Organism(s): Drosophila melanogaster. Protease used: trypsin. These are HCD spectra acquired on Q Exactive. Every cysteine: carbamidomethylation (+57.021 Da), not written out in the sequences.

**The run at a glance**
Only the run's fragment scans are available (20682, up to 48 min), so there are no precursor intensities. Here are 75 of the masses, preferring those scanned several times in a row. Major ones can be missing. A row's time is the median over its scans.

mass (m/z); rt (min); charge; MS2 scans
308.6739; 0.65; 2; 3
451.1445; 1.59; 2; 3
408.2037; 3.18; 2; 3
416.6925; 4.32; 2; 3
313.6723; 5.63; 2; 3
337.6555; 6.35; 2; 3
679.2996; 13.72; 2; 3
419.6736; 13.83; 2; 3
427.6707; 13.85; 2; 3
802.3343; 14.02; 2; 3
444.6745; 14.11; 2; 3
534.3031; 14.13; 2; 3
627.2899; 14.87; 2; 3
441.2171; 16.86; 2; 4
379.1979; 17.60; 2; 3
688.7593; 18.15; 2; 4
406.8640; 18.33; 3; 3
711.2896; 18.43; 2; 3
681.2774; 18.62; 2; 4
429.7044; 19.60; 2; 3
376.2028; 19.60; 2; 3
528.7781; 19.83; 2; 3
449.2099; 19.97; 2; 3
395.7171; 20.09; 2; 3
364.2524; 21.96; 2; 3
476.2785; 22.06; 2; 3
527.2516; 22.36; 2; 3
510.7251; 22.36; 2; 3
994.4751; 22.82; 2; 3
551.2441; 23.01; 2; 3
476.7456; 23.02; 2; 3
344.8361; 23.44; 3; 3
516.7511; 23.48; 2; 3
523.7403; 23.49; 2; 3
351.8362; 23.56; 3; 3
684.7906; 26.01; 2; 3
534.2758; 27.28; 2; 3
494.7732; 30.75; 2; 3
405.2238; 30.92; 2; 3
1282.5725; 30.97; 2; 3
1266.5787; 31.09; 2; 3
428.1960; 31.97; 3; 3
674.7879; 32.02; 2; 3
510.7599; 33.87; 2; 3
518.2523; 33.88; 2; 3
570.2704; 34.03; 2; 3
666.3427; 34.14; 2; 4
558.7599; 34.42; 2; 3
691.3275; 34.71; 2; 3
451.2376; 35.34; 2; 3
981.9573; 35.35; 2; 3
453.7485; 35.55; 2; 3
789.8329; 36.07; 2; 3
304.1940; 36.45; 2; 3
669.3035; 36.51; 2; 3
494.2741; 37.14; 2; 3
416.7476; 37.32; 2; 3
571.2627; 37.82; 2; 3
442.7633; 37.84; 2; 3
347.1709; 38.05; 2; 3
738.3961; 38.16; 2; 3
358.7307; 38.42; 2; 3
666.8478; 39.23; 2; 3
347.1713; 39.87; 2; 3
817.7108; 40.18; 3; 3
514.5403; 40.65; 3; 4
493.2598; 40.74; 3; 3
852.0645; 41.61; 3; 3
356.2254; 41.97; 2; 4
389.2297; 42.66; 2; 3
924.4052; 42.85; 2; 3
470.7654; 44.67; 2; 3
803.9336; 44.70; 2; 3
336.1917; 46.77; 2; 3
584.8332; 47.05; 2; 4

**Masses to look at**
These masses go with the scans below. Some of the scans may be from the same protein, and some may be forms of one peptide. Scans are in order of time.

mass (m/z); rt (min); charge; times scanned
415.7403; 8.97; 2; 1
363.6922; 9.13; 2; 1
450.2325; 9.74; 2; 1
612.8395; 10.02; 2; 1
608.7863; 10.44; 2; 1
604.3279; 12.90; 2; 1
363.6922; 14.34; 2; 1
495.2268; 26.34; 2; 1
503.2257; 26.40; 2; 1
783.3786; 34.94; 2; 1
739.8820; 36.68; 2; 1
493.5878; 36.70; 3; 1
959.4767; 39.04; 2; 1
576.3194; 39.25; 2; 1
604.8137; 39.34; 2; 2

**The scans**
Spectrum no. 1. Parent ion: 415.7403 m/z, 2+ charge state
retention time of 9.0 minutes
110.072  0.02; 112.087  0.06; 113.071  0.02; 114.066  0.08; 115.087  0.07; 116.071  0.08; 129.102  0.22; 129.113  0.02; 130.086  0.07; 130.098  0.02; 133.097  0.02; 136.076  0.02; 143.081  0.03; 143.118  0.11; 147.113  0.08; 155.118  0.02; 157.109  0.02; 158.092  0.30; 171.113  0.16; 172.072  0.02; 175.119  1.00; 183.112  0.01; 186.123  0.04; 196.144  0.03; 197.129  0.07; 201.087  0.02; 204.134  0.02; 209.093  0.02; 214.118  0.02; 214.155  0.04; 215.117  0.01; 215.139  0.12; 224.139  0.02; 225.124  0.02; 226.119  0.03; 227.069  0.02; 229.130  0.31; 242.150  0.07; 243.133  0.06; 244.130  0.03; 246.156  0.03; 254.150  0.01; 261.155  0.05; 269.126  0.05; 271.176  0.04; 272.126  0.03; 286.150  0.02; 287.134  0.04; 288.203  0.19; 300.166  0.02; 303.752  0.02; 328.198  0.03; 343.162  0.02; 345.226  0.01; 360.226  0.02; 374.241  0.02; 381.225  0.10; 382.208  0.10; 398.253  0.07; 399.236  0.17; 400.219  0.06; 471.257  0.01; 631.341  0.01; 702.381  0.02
Fragment annotation: y1+ at 147.113; y2+ at 261.155; y3+ at 360.226; y6+ at 631.341; y7+ at 702.381; b3+ at 271.176; b5+ at 471.257; y1-H2O+ at 129.102; y1-NH3+ at 130.086; y2-NH3+ at 244.130; b2-NH3+ at 183.112; b3-NH3+ at 254.150
Top hit: KAAAEVNK (confidence 90%)
From: fumarate hydratase (Fum1, Q8SXM1)

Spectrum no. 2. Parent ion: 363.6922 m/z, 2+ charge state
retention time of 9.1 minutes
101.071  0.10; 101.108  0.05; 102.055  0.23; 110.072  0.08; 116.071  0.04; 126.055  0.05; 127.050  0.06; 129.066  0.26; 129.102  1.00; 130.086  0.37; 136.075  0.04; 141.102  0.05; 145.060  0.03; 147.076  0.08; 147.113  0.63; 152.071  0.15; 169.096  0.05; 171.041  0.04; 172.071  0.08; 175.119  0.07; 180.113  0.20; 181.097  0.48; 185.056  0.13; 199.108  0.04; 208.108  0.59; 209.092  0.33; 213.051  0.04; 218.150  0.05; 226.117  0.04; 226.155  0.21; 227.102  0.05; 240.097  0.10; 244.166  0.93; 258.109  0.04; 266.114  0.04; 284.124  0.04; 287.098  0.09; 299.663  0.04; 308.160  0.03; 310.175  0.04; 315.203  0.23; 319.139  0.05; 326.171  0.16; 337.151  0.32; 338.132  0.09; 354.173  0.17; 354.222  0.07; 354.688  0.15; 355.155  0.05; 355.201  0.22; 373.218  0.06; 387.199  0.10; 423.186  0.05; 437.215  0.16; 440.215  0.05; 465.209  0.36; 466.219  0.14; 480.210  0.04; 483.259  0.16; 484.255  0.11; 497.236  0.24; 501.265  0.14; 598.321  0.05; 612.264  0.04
Fragment annotation: y1+ at 147.113; y2+ at 218.150; y3+ at 315.203; y6+ at 598.321; y6++ at 299.663; y1-H2O+ at 129.102; y1-NH3+ at 130.086; a1+ at 101.071; prec-H2O++ at 354.688; K immonium at 101.108
Top hit: QDAPPAK (confidence 90%)
From: Transcription factor BTF3 (uncNacbeta, Q9VPR2)

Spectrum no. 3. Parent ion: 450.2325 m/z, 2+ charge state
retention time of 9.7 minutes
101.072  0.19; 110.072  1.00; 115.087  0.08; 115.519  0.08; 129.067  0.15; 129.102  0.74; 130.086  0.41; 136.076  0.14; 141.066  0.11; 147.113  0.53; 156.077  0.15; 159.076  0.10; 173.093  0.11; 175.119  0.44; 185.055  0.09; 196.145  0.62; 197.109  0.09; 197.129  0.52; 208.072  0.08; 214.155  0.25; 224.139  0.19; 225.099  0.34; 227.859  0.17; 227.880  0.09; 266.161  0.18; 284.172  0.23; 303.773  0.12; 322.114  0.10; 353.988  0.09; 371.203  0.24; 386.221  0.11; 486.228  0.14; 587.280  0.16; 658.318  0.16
Fragment annotation: y1+ at 147.113; y2+ at 284.172; y3+ at 371.203; y4+ at 486.228; y5+ at 587.280; y6+ at 658.318; y1-H2O+ at 129.102; y1-NH3+ at 130.086; y2-H2O+ at 266.161; b2-H2O+ at 224.139; a1+ at 101.072; a2+ at 214.155; internal AT at 173.093; internal SH at 225.099; H immonium at 110.072
Top hit: QLATDSHK (confidence 99%)
From: Interferon-related developmental regulator 1 (Ifrd1, Q9VQI5)

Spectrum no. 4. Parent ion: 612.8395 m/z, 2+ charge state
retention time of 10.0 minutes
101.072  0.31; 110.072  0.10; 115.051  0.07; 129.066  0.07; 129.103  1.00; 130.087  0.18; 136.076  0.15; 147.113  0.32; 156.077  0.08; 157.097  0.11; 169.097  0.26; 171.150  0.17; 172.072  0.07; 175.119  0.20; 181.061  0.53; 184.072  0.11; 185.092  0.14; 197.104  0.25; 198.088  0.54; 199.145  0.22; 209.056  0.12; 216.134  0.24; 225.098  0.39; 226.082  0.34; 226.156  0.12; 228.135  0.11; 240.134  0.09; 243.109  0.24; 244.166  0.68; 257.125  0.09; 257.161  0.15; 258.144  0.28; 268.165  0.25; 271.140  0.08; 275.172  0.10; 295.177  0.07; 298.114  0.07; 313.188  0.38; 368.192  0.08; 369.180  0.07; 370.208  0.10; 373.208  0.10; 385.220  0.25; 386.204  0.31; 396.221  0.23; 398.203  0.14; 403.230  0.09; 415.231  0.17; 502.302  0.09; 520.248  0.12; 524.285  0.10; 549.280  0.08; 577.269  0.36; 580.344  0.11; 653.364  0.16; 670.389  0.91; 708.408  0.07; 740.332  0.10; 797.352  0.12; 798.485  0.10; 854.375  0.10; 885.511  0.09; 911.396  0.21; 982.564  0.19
Fragment annotation: y1+ at 147.113; y2+ at 275.172; y3+ at 403.230; y4+ at 502.302; y6+ at 670.389; y7+ at 798.485; y8+ at 885.511; y9+ at 982.564; b2+ at 243.109; y1-H2O+ at 129.103; y1-NH3+ at 130.087; y2-H2O+ at 257.161; y2-NH3+ at 258.144; y3-H2O+ at 385.220; y3-NH3+ at 386.204; y6-NH3+ at 653.364; b2-H2O+ at 225.098; b2-NH3+ at 226.082; a1+ at 101.072; internal PAV at 268.165; internal PSK-H2O at 295.177; internal PSK at 313.188; internal PAVQQ at 524.285; internal PSKPAV at 580.344
Top hit: QNPSKPAVQQK (confidence 99%)
From: Transcription factor BTF3 (uncNacbeta, Q9VPR2)

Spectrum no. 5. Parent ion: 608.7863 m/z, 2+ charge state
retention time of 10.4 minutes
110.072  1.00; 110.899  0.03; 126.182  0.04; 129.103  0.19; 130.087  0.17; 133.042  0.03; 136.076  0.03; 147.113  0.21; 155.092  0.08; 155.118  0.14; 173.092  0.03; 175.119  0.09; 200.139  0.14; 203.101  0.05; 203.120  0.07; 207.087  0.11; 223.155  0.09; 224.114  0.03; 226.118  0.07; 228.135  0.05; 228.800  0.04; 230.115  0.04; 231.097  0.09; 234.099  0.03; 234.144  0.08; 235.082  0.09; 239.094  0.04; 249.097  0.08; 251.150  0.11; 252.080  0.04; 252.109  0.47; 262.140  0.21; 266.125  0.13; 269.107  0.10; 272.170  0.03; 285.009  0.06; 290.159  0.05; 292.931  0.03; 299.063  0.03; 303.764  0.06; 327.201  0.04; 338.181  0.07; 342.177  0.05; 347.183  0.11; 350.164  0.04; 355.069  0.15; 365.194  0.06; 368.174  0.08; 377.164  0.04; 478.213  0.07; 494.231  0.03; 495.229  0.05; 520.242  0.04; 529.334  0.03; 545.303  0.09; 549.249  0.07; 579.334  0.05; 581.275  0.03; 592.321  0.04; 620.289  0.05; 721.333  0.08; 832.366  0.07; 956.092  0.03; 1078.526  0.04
Fragment annotation: y1+ at 147.113; y2+ at 262.140; y3+ at 377.164; y4+ at 478.213; y5+ at 549.249; y6+ at 620.289; y7+ at 721.333; b3+ at 368.174; y1-H2O+ at 129.103; y1-NH3+ at 130.087; y5-H2O++ at 266.125; y8-NH3+ at 832.366; b3-H2O+ at 350.164; a2+ at 203.120; H immonium at 110.072
Top hit: VMHQTAATDDK (confidence 99%)
From: Transcription factor BTF3 (uncNacbeta, Q9VPR2)

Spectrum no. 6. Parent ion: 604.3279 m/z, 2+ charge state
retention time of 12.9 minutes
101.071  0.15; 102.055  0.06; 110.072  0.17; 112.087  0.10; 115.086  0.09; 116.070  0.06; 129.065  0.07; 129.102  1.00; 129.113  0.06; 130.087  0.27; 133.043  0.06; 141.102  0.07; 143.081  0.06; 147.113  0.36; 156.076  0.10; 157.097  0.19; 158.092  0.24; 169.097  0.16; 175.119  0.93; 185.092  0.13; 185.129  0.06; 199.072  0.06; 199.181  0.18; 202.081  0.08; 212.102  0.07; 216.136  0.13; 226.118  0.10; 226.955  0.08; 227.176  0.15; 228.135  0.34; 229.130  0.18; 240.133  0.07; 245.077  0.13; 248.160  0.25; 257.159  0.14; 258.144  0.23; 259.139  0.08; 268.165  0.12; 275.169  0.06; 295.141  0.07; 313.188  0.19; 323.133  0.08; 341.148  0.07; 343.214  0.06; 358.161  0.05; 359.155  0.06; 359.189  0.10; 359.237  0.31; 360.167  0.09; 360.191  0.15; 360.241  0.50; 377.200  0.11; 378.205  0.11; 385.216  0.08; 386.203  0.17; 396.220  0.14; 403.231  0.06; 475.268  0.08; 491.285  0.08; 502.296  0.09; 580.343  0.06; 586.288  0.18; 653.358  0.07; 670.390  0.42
Compared with scan 4, the neutral mass is about 17.02 Da lighter. Recurring here: that scan's y1+, y2+, y3+, y4+ and y6+.
Fragment annotation: y1+ at 147.113; y2+ at 275.169; y3+ at 403.231; y4+ at 502.296; y6+ at 670.390; b3+ at 323.133; y1-H2O+ at 129.102; y1-NH3+ at 130.087; y2-H2O+ at 257.159; y2-NH3+ at 258.144; y3-H2O+ at 385.216; y3-NH3+ at 386.203; y6-NH3+ at 653.358; a3+ at 295.141; Q immonium at 101.071
Top hit: [-17.0265]-QNPSKPAVQQK (confidence 99%)
From: Transcription factor BTF3 (uncNacbeta, Q9VPR2)

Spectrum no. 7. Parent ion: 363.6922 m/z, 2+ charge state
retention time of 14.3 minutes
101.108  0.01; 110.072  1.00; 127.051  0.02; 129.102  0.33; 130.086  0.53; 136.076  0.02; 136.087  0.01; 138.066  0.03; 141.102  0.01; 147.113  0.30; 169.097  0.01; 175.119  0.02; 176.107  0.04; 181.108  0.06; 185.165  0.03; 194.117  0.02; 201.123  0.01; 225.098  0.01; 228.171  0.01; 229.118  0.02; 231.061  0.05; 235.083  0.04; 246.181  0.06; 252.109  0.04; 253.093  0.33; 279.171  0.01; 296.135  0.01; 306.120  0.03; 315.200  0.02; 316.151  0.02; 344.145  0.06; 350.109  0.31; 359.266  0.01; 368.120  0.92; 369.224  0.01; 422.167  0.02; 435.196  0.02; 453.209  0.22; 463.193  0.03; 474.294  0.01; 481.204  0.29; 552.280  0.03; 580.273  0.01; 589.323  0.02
Fragment annotation: y1+ at 147.113; y3+ at 315.200; b6+ at 580.273; y1-H2O+ at 129.102; y1-NH3+ at 130.086; y2-NH3+ at 201.123; a6+ at 552.280; K immonium at 101.108
Top hit: QDAPPAK (confidence 65%)
From: Transcription factor BTF3 (uncNacbeta, Q9VPR2), if the peptide is right

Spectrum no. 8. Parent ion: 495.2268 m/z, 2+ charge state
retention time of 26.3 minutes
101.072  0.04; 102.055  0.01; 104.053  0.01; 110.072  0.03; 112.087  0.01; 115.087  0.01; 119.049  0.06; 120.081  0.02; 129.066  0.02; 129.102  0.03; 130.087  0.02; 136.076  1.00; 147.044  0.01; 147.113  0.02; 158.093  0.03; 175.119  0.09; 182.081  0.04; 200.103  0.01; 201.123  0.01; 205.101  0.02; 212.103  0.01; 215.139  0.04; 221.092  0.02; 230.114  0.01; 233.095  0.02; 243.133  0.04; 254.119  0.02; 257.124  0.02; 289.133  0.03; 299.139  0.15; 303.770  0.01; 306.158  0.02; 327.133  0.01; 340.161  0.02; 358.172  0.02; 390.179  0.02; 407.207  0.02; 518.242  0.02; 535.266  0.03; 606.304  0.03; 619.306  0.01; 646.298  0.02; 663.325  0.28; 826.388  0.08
Fragment annotation: y1+ at 175.119; y2+ at 306.158; y3+ at 407.207; y4+ at 535.266; y5+ at 606.304; y6+ at 663.325; y7+ at 826.388; b2+ at 327.133; y1-NH3+ at 158.093; y2-NH3+ at 289.133; y3-NH3+ at 390.179; y4-NH3+ at 518.242; y6-NH3+ at 646.298; a2+ at 299.139; internal GA at 129.066; internal AQ at 200.103; internal TM-CO at 205.101; internal QT-H2O at 212.103; internal YG at 221.092; internal QT at 230.114; internal TM at 233.095; internal GAQ at 257.124; internal GAQT at 358.172; Q immonium at 101.072; M immonium at 104.053; R-NH3 immonium at 112.087; Y immonium at 136.076
Top hit: YYGAQTMR (confidence 99%)
From: fumarate hydratase (Fum1, Q8SXM1)

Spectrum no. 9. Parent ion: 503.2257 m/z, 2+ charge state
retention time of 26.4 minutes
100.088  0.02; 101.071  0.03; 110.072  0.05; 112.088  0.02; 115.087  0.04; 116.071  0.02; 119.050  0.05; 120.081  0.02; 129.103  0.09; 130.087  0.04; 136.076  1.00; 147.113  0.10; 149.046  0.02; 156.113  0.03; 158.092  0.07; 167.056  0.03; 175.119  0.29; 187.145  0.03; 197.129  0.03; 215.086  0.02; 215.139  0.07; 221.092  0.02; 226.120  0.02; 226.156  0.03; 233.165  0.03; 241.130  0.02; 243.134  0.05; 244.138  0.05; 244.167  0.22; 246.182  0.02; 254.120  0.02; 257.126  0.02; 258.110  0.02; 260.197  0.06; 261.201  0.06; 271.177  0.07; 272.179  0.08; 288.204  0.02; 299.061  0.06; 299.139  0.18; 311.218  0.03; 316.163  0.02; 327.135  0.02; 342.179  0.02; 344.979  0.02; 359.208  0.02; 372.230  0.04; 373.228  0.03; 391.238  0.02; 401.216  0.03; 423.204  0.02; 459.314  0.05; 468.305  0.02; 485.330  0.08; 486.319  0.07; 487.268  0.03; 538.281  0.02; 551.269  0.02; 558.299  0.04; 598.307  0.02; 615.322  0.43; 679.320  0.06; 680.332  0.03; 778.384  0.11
Against scan 8, the neutral mass is about 16.00 Da heavier. Shared peaks include that scan's b2+ and y1+. Moved by the same mass: scan 8's y3+ to 423.204, y4+ to 551.269, y6+ to 679.320.
Fragment annotation: y1+ at 175.119; y3+ at 423.204; y4+ at 551.269; y6+ at 679.320; b2+ at 327.135; y1-NH3+ at 158.092; y3-CH4SO+ at 359.208; y4-CH4SO+ at 487.268; y5-CH4SO+ at 558.299; y6-CH4SO+ at 615.322; y7-CH4SO+ at 778.384; a2+ at 299.139; internal GAQ at 257.126; Q immonium at 101.071; R-NH3 immonium at 112.088; Y immonium at 136.076
Top hit: YYGAQTM[+15.9949]R (confidence 90%)
From: fumarate hydratase (Fum1, Q8SXM1)

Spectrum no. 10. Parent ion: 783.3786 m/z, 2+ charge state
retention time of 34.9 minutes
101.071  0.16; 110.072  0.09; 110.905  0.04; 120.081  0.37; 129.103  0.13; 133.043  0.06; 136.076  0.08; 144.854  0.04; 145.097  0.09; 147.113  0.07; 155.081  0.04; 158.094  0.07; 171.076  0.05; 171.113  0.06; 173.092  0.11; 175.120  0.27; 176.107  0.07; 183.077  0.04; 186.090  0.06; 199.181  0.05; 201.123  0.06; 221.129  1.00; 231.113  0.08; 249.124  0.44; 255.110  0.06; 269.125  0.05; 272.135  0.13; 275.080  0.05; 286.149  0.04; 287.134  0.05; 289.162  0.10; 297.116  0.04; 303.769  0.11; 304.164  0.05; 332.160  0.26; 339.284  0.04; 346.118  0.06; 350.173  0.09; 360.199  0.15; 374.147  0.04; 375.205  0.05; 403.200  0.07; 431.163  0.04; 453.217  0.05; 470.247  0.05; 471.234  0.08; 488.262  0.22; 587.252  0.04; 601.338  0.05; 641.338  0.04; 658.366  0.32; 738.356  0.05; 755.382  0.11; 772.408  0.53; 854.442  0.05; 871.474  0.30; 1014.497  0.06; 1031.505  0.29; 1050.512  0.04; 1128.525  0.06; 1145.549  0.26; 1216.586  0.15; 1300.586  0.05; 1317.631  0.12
Fragment annotation: y1+ at 175.120; y2+ at 289.162; y3+ at 360.199; y4+ at 488.262; y5+ at 601.338; y6+ at 658.366; y7+ at 772.408; y8+ at 871.474; y9+ at 1031.505; y10+ at 1145.549; y11+ at 1216.586; y12+ at 1317.631; b2+ at 249.124; b3+ at 350.173; y1-NH3+ at 158.094; y2-NH3+ at 272.135; y4-H2O+ at 470.247; y4-NH3+ at 471.234; y6-NH3+ at 641.338; y7-NH3+ at 755.382; y8-NH3+ at 854.442; y10-NH3+ at 1128.525; b2-H2O+ at 231.113; b3-H2O+ at 332.160; b4-H2O+ at 403.200; a2+ at 221.129; internal TA-CO at 145.097; internal TA-H2O at 155.081; internal GI at 171.113; internal TA at 173.092; internal TAN-H2O at 269.125; internal NC at 275.080; internal TAN at 287.134; internal ANC at 346.118; internal NCV at 374.147; Q immonium at 101.071; F immonium at 120.081; C(cam) immonium at 133.043
Top hit: TFTANCVNGIQANR (confidence 99%)
From: fumarate hydratase (Fum1, Q8SXM1)

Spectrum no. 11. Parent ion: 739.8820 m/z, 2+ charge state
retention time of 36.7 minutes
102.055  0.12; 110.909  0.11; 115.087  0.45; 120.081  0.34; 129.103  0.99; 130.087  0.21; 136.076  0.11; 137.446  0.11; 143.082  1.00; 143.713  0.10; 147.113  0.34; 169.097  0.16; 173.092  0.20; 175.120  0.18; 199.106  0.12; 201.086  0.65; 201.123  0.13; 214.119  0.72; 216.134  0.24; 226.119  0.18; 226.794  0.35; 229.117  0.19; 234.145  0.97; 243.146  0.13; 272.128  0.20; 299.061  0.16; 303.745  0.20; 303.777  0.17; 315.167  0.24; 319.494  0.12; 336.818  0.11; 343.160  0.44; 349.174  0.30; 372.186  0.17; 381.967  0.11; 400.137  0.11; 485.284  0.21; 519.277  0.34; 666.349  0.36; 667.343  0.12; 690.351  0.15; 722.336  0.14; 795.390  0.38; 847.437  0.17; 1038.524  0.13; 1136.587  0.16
Fragment annotation: y1+ at 147.113; y2+ at 234.145; y3+ at 349.174; y5+ at 519.277; y6+ at 666.349; y7+ at 795.390; y10+ at 1136.587; b2+ at 143.082; b3+ at 214.119; b4+ at 343.160; y1-H2O+ at 129.103; y1-NH3+ at 130.087; y2-H2O+ at 216.134; b7-NH3+ at 667.343; a2+ at 115.087; a4+ at 315.167; internal AE-CO at 173.092; internal AE at 201.086; internal EV-CO at 201.123; internal EV at 229.117; internal NK at 243.146; internal NKE at 372.186; E immonium at 102.055; F immonium at 120.081
Top hit: AAAEVNKEFGLDSK (confidence 99%)
From: fumarate hydratase (Fum1, Q8SXM1)

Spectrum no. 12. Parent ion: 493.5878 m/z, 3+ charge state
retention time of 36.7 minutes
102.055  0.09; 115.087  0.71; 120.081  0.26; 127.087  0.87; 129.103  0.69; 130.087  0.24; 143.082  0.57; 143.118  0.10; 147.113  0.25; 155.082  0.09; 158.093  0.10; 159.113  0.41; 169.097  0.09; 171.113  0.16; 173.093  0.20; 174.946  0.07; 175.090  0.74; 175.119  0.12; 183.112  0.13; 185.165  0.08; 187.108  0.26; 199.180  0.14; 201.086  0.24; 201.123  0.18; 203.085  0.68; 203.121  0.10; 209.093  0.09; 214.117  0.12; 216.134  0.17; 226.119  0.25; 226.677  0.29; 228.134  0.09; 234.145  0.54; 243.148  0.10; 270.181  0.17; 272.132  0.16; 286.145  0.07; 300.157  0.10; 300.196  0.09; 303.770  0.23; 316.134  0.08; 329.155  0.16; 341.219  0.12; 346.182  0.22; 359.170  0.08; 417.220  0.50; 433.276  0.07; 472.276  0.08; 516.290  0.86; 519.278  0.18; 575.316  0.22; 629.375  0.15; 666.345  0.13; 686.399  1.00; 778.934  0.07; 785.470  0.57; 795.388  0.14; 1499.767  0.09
The same neutral mass as scan 11, at another charge and at about the same time. The peaks in common include scan 11's b2+, b3+, y1+, y2+, y5+, y6+ and y7+.
Fragment annotation: y1+ at 147.113; y2+ at 234.145; y3++ at 175.090; y5+ at 519.278; y6+ at 666.345; y7+ at 795.388; b2+ at 143.082; b3+ at 214.117; y1-H2O+ at 129.103; y1-NH3+ at 130.087; y2-H2O+ at 216.134; a2+ at 115.087; internal AEV at 300.157; E immonium at 102.055; F immonium at 120.081
Top hit: AAAEVNKEFGLDSK (confidence 99%)
From: fumarate hydratase (Fum1, Q8SXM1)
Probable co-eluting peptide: AMVGIVAGGGR, charge 2, m/z 494.27; its peaks: y1+ at 175.119; b2+ at 203.085; y4+ at 346.182; y5+ at 417.220; y6+ at 516.290; y7+ at 629.375; y8+ at 686.399

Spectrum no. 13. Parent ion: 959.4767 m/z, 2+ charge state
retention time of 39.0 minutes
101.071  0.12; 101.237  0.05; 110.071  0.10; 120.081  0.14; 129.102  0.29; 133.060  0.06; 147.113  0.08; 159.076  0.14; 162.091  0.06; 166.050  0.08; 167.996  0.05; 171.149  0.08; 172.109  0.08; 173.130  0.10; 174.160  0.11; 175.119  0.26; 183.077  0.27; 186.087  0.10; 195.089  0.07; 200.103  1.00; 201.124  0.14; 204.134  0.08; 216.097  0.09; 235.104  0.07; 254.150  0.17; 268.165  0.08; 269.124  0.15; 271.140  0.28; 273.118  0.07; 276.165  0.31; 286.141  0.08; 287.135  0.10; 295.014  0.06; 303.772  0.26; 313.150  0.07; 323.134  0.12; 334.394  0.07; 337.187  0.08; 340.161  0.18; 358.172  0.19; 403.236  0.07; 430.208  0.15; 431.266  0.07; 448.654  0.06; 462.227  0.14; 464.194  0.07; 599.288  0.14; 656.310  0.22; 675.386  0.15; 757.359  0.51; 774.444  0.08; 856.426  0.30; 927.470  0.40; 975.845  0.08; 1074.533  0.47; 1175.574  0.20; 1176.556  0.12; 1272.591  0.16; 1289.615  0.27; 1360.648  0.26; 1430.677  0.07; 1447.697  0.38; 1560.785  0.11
Fragment annotation: y1+ at 175.119; y2+ at 276.165; y4+ at 462.227; y5+ at 599.288; y6+ at 656.310; y7+ at 757.359; y8+ at 856.426; y9+ at 927.470; y10+ at 1074.533; y11+ at 1175.574; y12+ at 1289.615; y13+ at 1360.648; y14+ at 1447.697; y15+ at 1560.785; b2+ at 200.103; b3+ at 271.140; b4+ at 358.172; y12-NH3+ at 1272.591; y14-NH3+ at 1430.677; b2-NH3+ at 183.077; b4-H2O+ at 340.161; a2+ at 172.109; internal AS at 159.076; internal SL-CO at 173.130; internal AN at 186.087; internal GH at 195.089; internal SL at 201.124; internal NT at 216.097; internal QAS-H2O at 269.124; internal SAN at 273.118; internal QAS at 287.135; Q immonium at 101.071; H immonium at 110.071; F immonium at 120.081
Top hit: AQASLSANTFAVTGHGETR (confidence 99%)
From: Transcription factor BTF3 (uncNacbeta, Q9VPR2)

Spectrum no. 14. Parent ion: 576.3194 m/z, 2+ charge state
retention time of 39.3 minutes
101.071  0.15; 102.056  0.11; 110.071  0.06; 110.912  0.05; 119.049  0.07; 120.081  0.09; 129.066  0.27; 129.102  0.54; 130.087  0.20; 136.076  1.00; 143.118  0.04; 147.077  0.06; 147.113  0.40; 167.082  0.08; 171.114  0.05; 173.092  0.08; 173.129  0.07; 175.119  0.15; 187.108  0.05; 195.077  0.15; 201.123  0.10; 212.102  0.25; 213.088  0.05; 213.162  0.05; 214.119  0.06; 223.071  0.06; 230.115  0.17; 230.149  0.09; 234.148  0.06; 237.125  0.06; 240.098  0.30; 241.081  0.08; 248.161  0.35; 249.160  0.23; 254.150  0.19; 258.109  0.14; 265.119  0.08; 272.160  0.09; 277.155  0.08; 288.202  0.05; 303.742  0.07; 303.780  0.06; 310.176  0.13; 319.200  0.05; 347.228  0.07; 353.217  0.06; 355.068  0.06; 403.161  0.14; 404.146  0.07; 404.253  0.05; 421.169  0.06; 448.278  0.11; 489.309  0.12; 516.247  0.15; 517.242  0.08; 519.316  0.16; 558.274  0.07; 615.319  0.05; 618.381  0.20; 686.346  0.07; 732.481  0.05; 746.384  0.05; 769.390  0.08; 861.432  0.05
Fragment annotation: y1+ at 147.113; y2+ at 248.161; y3+ at 347.228; y4+ at 448.278; y5+ at 519.316; y6+ at 618.381; b2+ at 258.109; b3+ at 421.169; y1-H2O+ at 129.102; y1-NH3+ at 130.087; y2-H2O+ at 230.149; b2-H2O+ at 240.098; b2-NH3+ at 241.081; b3-H2O+ at 403.161; b3-NH3+ at 404.146; b4-H2O+ at 516.247; b5-H2O+ at 615.319; b6-H2O+ at 686.346; a1+ at 101.071; a2+ at 230.115; internal VA-CO at 143.118; internal VA at 171.114; internal AT at 173.092; internal TV-CO at 173.129; internal TV at 201.123; internal IV at 213.162; internal YI-CO at 249.160; internal VAT-H2O at 254.150; internal VAT at 272.160; internal YI at 277.155; E immonium at 102.056; Y immonium at 136.076
Top hit: QEYIVATVTK (confidence 99%)
From: 39 kDa FK506-binding nuclear protein (Fkbp39, P54397)

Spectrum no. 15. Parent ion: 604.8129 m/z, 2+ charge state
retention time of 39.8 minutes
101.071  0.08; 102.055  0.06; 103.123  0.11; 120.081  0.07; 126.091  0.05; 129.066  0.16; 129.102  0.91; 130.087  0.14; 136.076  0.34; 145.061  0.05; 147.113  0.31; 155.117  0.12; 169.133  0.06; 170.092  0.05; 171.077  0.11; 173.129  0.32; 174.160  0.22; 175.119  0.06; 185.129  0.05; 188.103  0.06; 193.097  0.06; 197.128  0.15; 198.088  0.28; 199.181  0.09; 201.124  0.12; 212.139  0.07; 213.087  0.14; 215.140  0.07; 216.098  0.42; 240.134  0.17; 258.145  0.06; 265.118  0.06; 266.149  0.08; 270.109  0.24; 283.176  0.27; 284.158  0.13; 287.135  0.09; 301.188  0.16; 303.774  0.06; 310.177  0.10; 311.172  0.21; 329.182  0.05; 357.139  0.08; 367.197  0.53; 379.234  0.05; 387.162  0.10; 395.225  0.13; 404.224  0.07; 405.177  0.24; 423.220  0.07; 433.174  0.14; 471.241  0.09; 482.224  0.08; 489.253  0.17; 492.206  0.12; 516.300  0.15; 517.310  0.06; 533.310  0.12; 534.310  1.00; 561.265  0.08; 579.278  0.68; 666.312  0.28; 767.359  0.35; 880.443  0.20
Fragment annotation: y1+ at 147.113; y2+ at 310.177; y3+ at 367.197; y4+ at 482.224; y5+ at 579.278; y6+ at 666.312; y7+ at 767.359; y8+ at 880.443; b2+ at 129.066; b3+ at 216.098; b4+ at 329.182; y1-H2O+ at 129.102; y1-NH3+ at 130.087; y5-H2O+ at 561.265; b3-H2O+ at 198.088; b4-H2O+ at 311.172; a2+ at 101.071; a3+ at 188.103; a4+ at 301.188; internal GSL-H2O at 240.134; internal GSL at 258.145; internal PDG at 270.109; internal SPDG at 357.139; internal PDGY at 433.174; Y immonium at 136.076
Top hit: AGSLLTSPDGYK (confidence 99%)
From: LD36566p (CG1532, Q7K0S8)

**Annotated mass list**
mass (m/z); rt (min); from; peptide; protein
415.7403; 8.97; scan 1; KAAAEVNK; Fum1
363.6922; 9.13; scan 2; QDAPPAK; uncNacbeta
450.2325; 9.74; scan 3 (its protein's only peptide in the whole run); QLATDSHK; Ifrd1 (rests on one peptide)
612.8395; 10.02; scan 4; QNPSKPAVQQK; uncNacbeta
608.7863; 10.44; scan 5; VMHQTAATDDK; uncNacbeta
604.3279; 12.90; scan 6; [-17.0265]-QNPSKPAVQQK; uncNacbeta
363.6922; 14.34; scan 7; QDAPPAK (uncertain); uncNacbeta, if the peptide is right
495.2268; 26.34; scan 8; YYGAQTMR; Fum1
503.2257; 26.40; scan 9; YYGAQTM[+15.9949]R; Fum1
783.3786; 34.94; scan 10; TFTANCVNGIQANR; Fum1
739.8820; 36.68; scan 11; AAAEVNKEFGLDSK; Fum1
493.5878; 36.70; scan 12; AAAEVNKEFGLDSK; Fum1
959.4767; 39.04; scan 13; AQASLSANTFAVTGHGETR; uncNacbeta
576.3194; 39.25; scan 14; QEYIVATVTK; Fkbp39
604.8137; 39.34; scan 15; AGSLLTSPDGYK; LD36566p (Q7K0S8)

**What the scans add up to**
- Scans 1, 8, 9, 10, 11 and 12: 4 peptides of fumarate hydratase (Fum1, Q8SXM1). These scans cover residues 51-58, 85-99 and 414-427 of its 495 residues.
- Scans 2, 4, 5, 6 and 13: 4 peptides of Transcription factor BTF3 (uncNacbeta, Q9VPR2). These scans cover residues 27-37, 74-92, 255-265 and 516-522 of its 795 residues. Scan 7 may belong here too.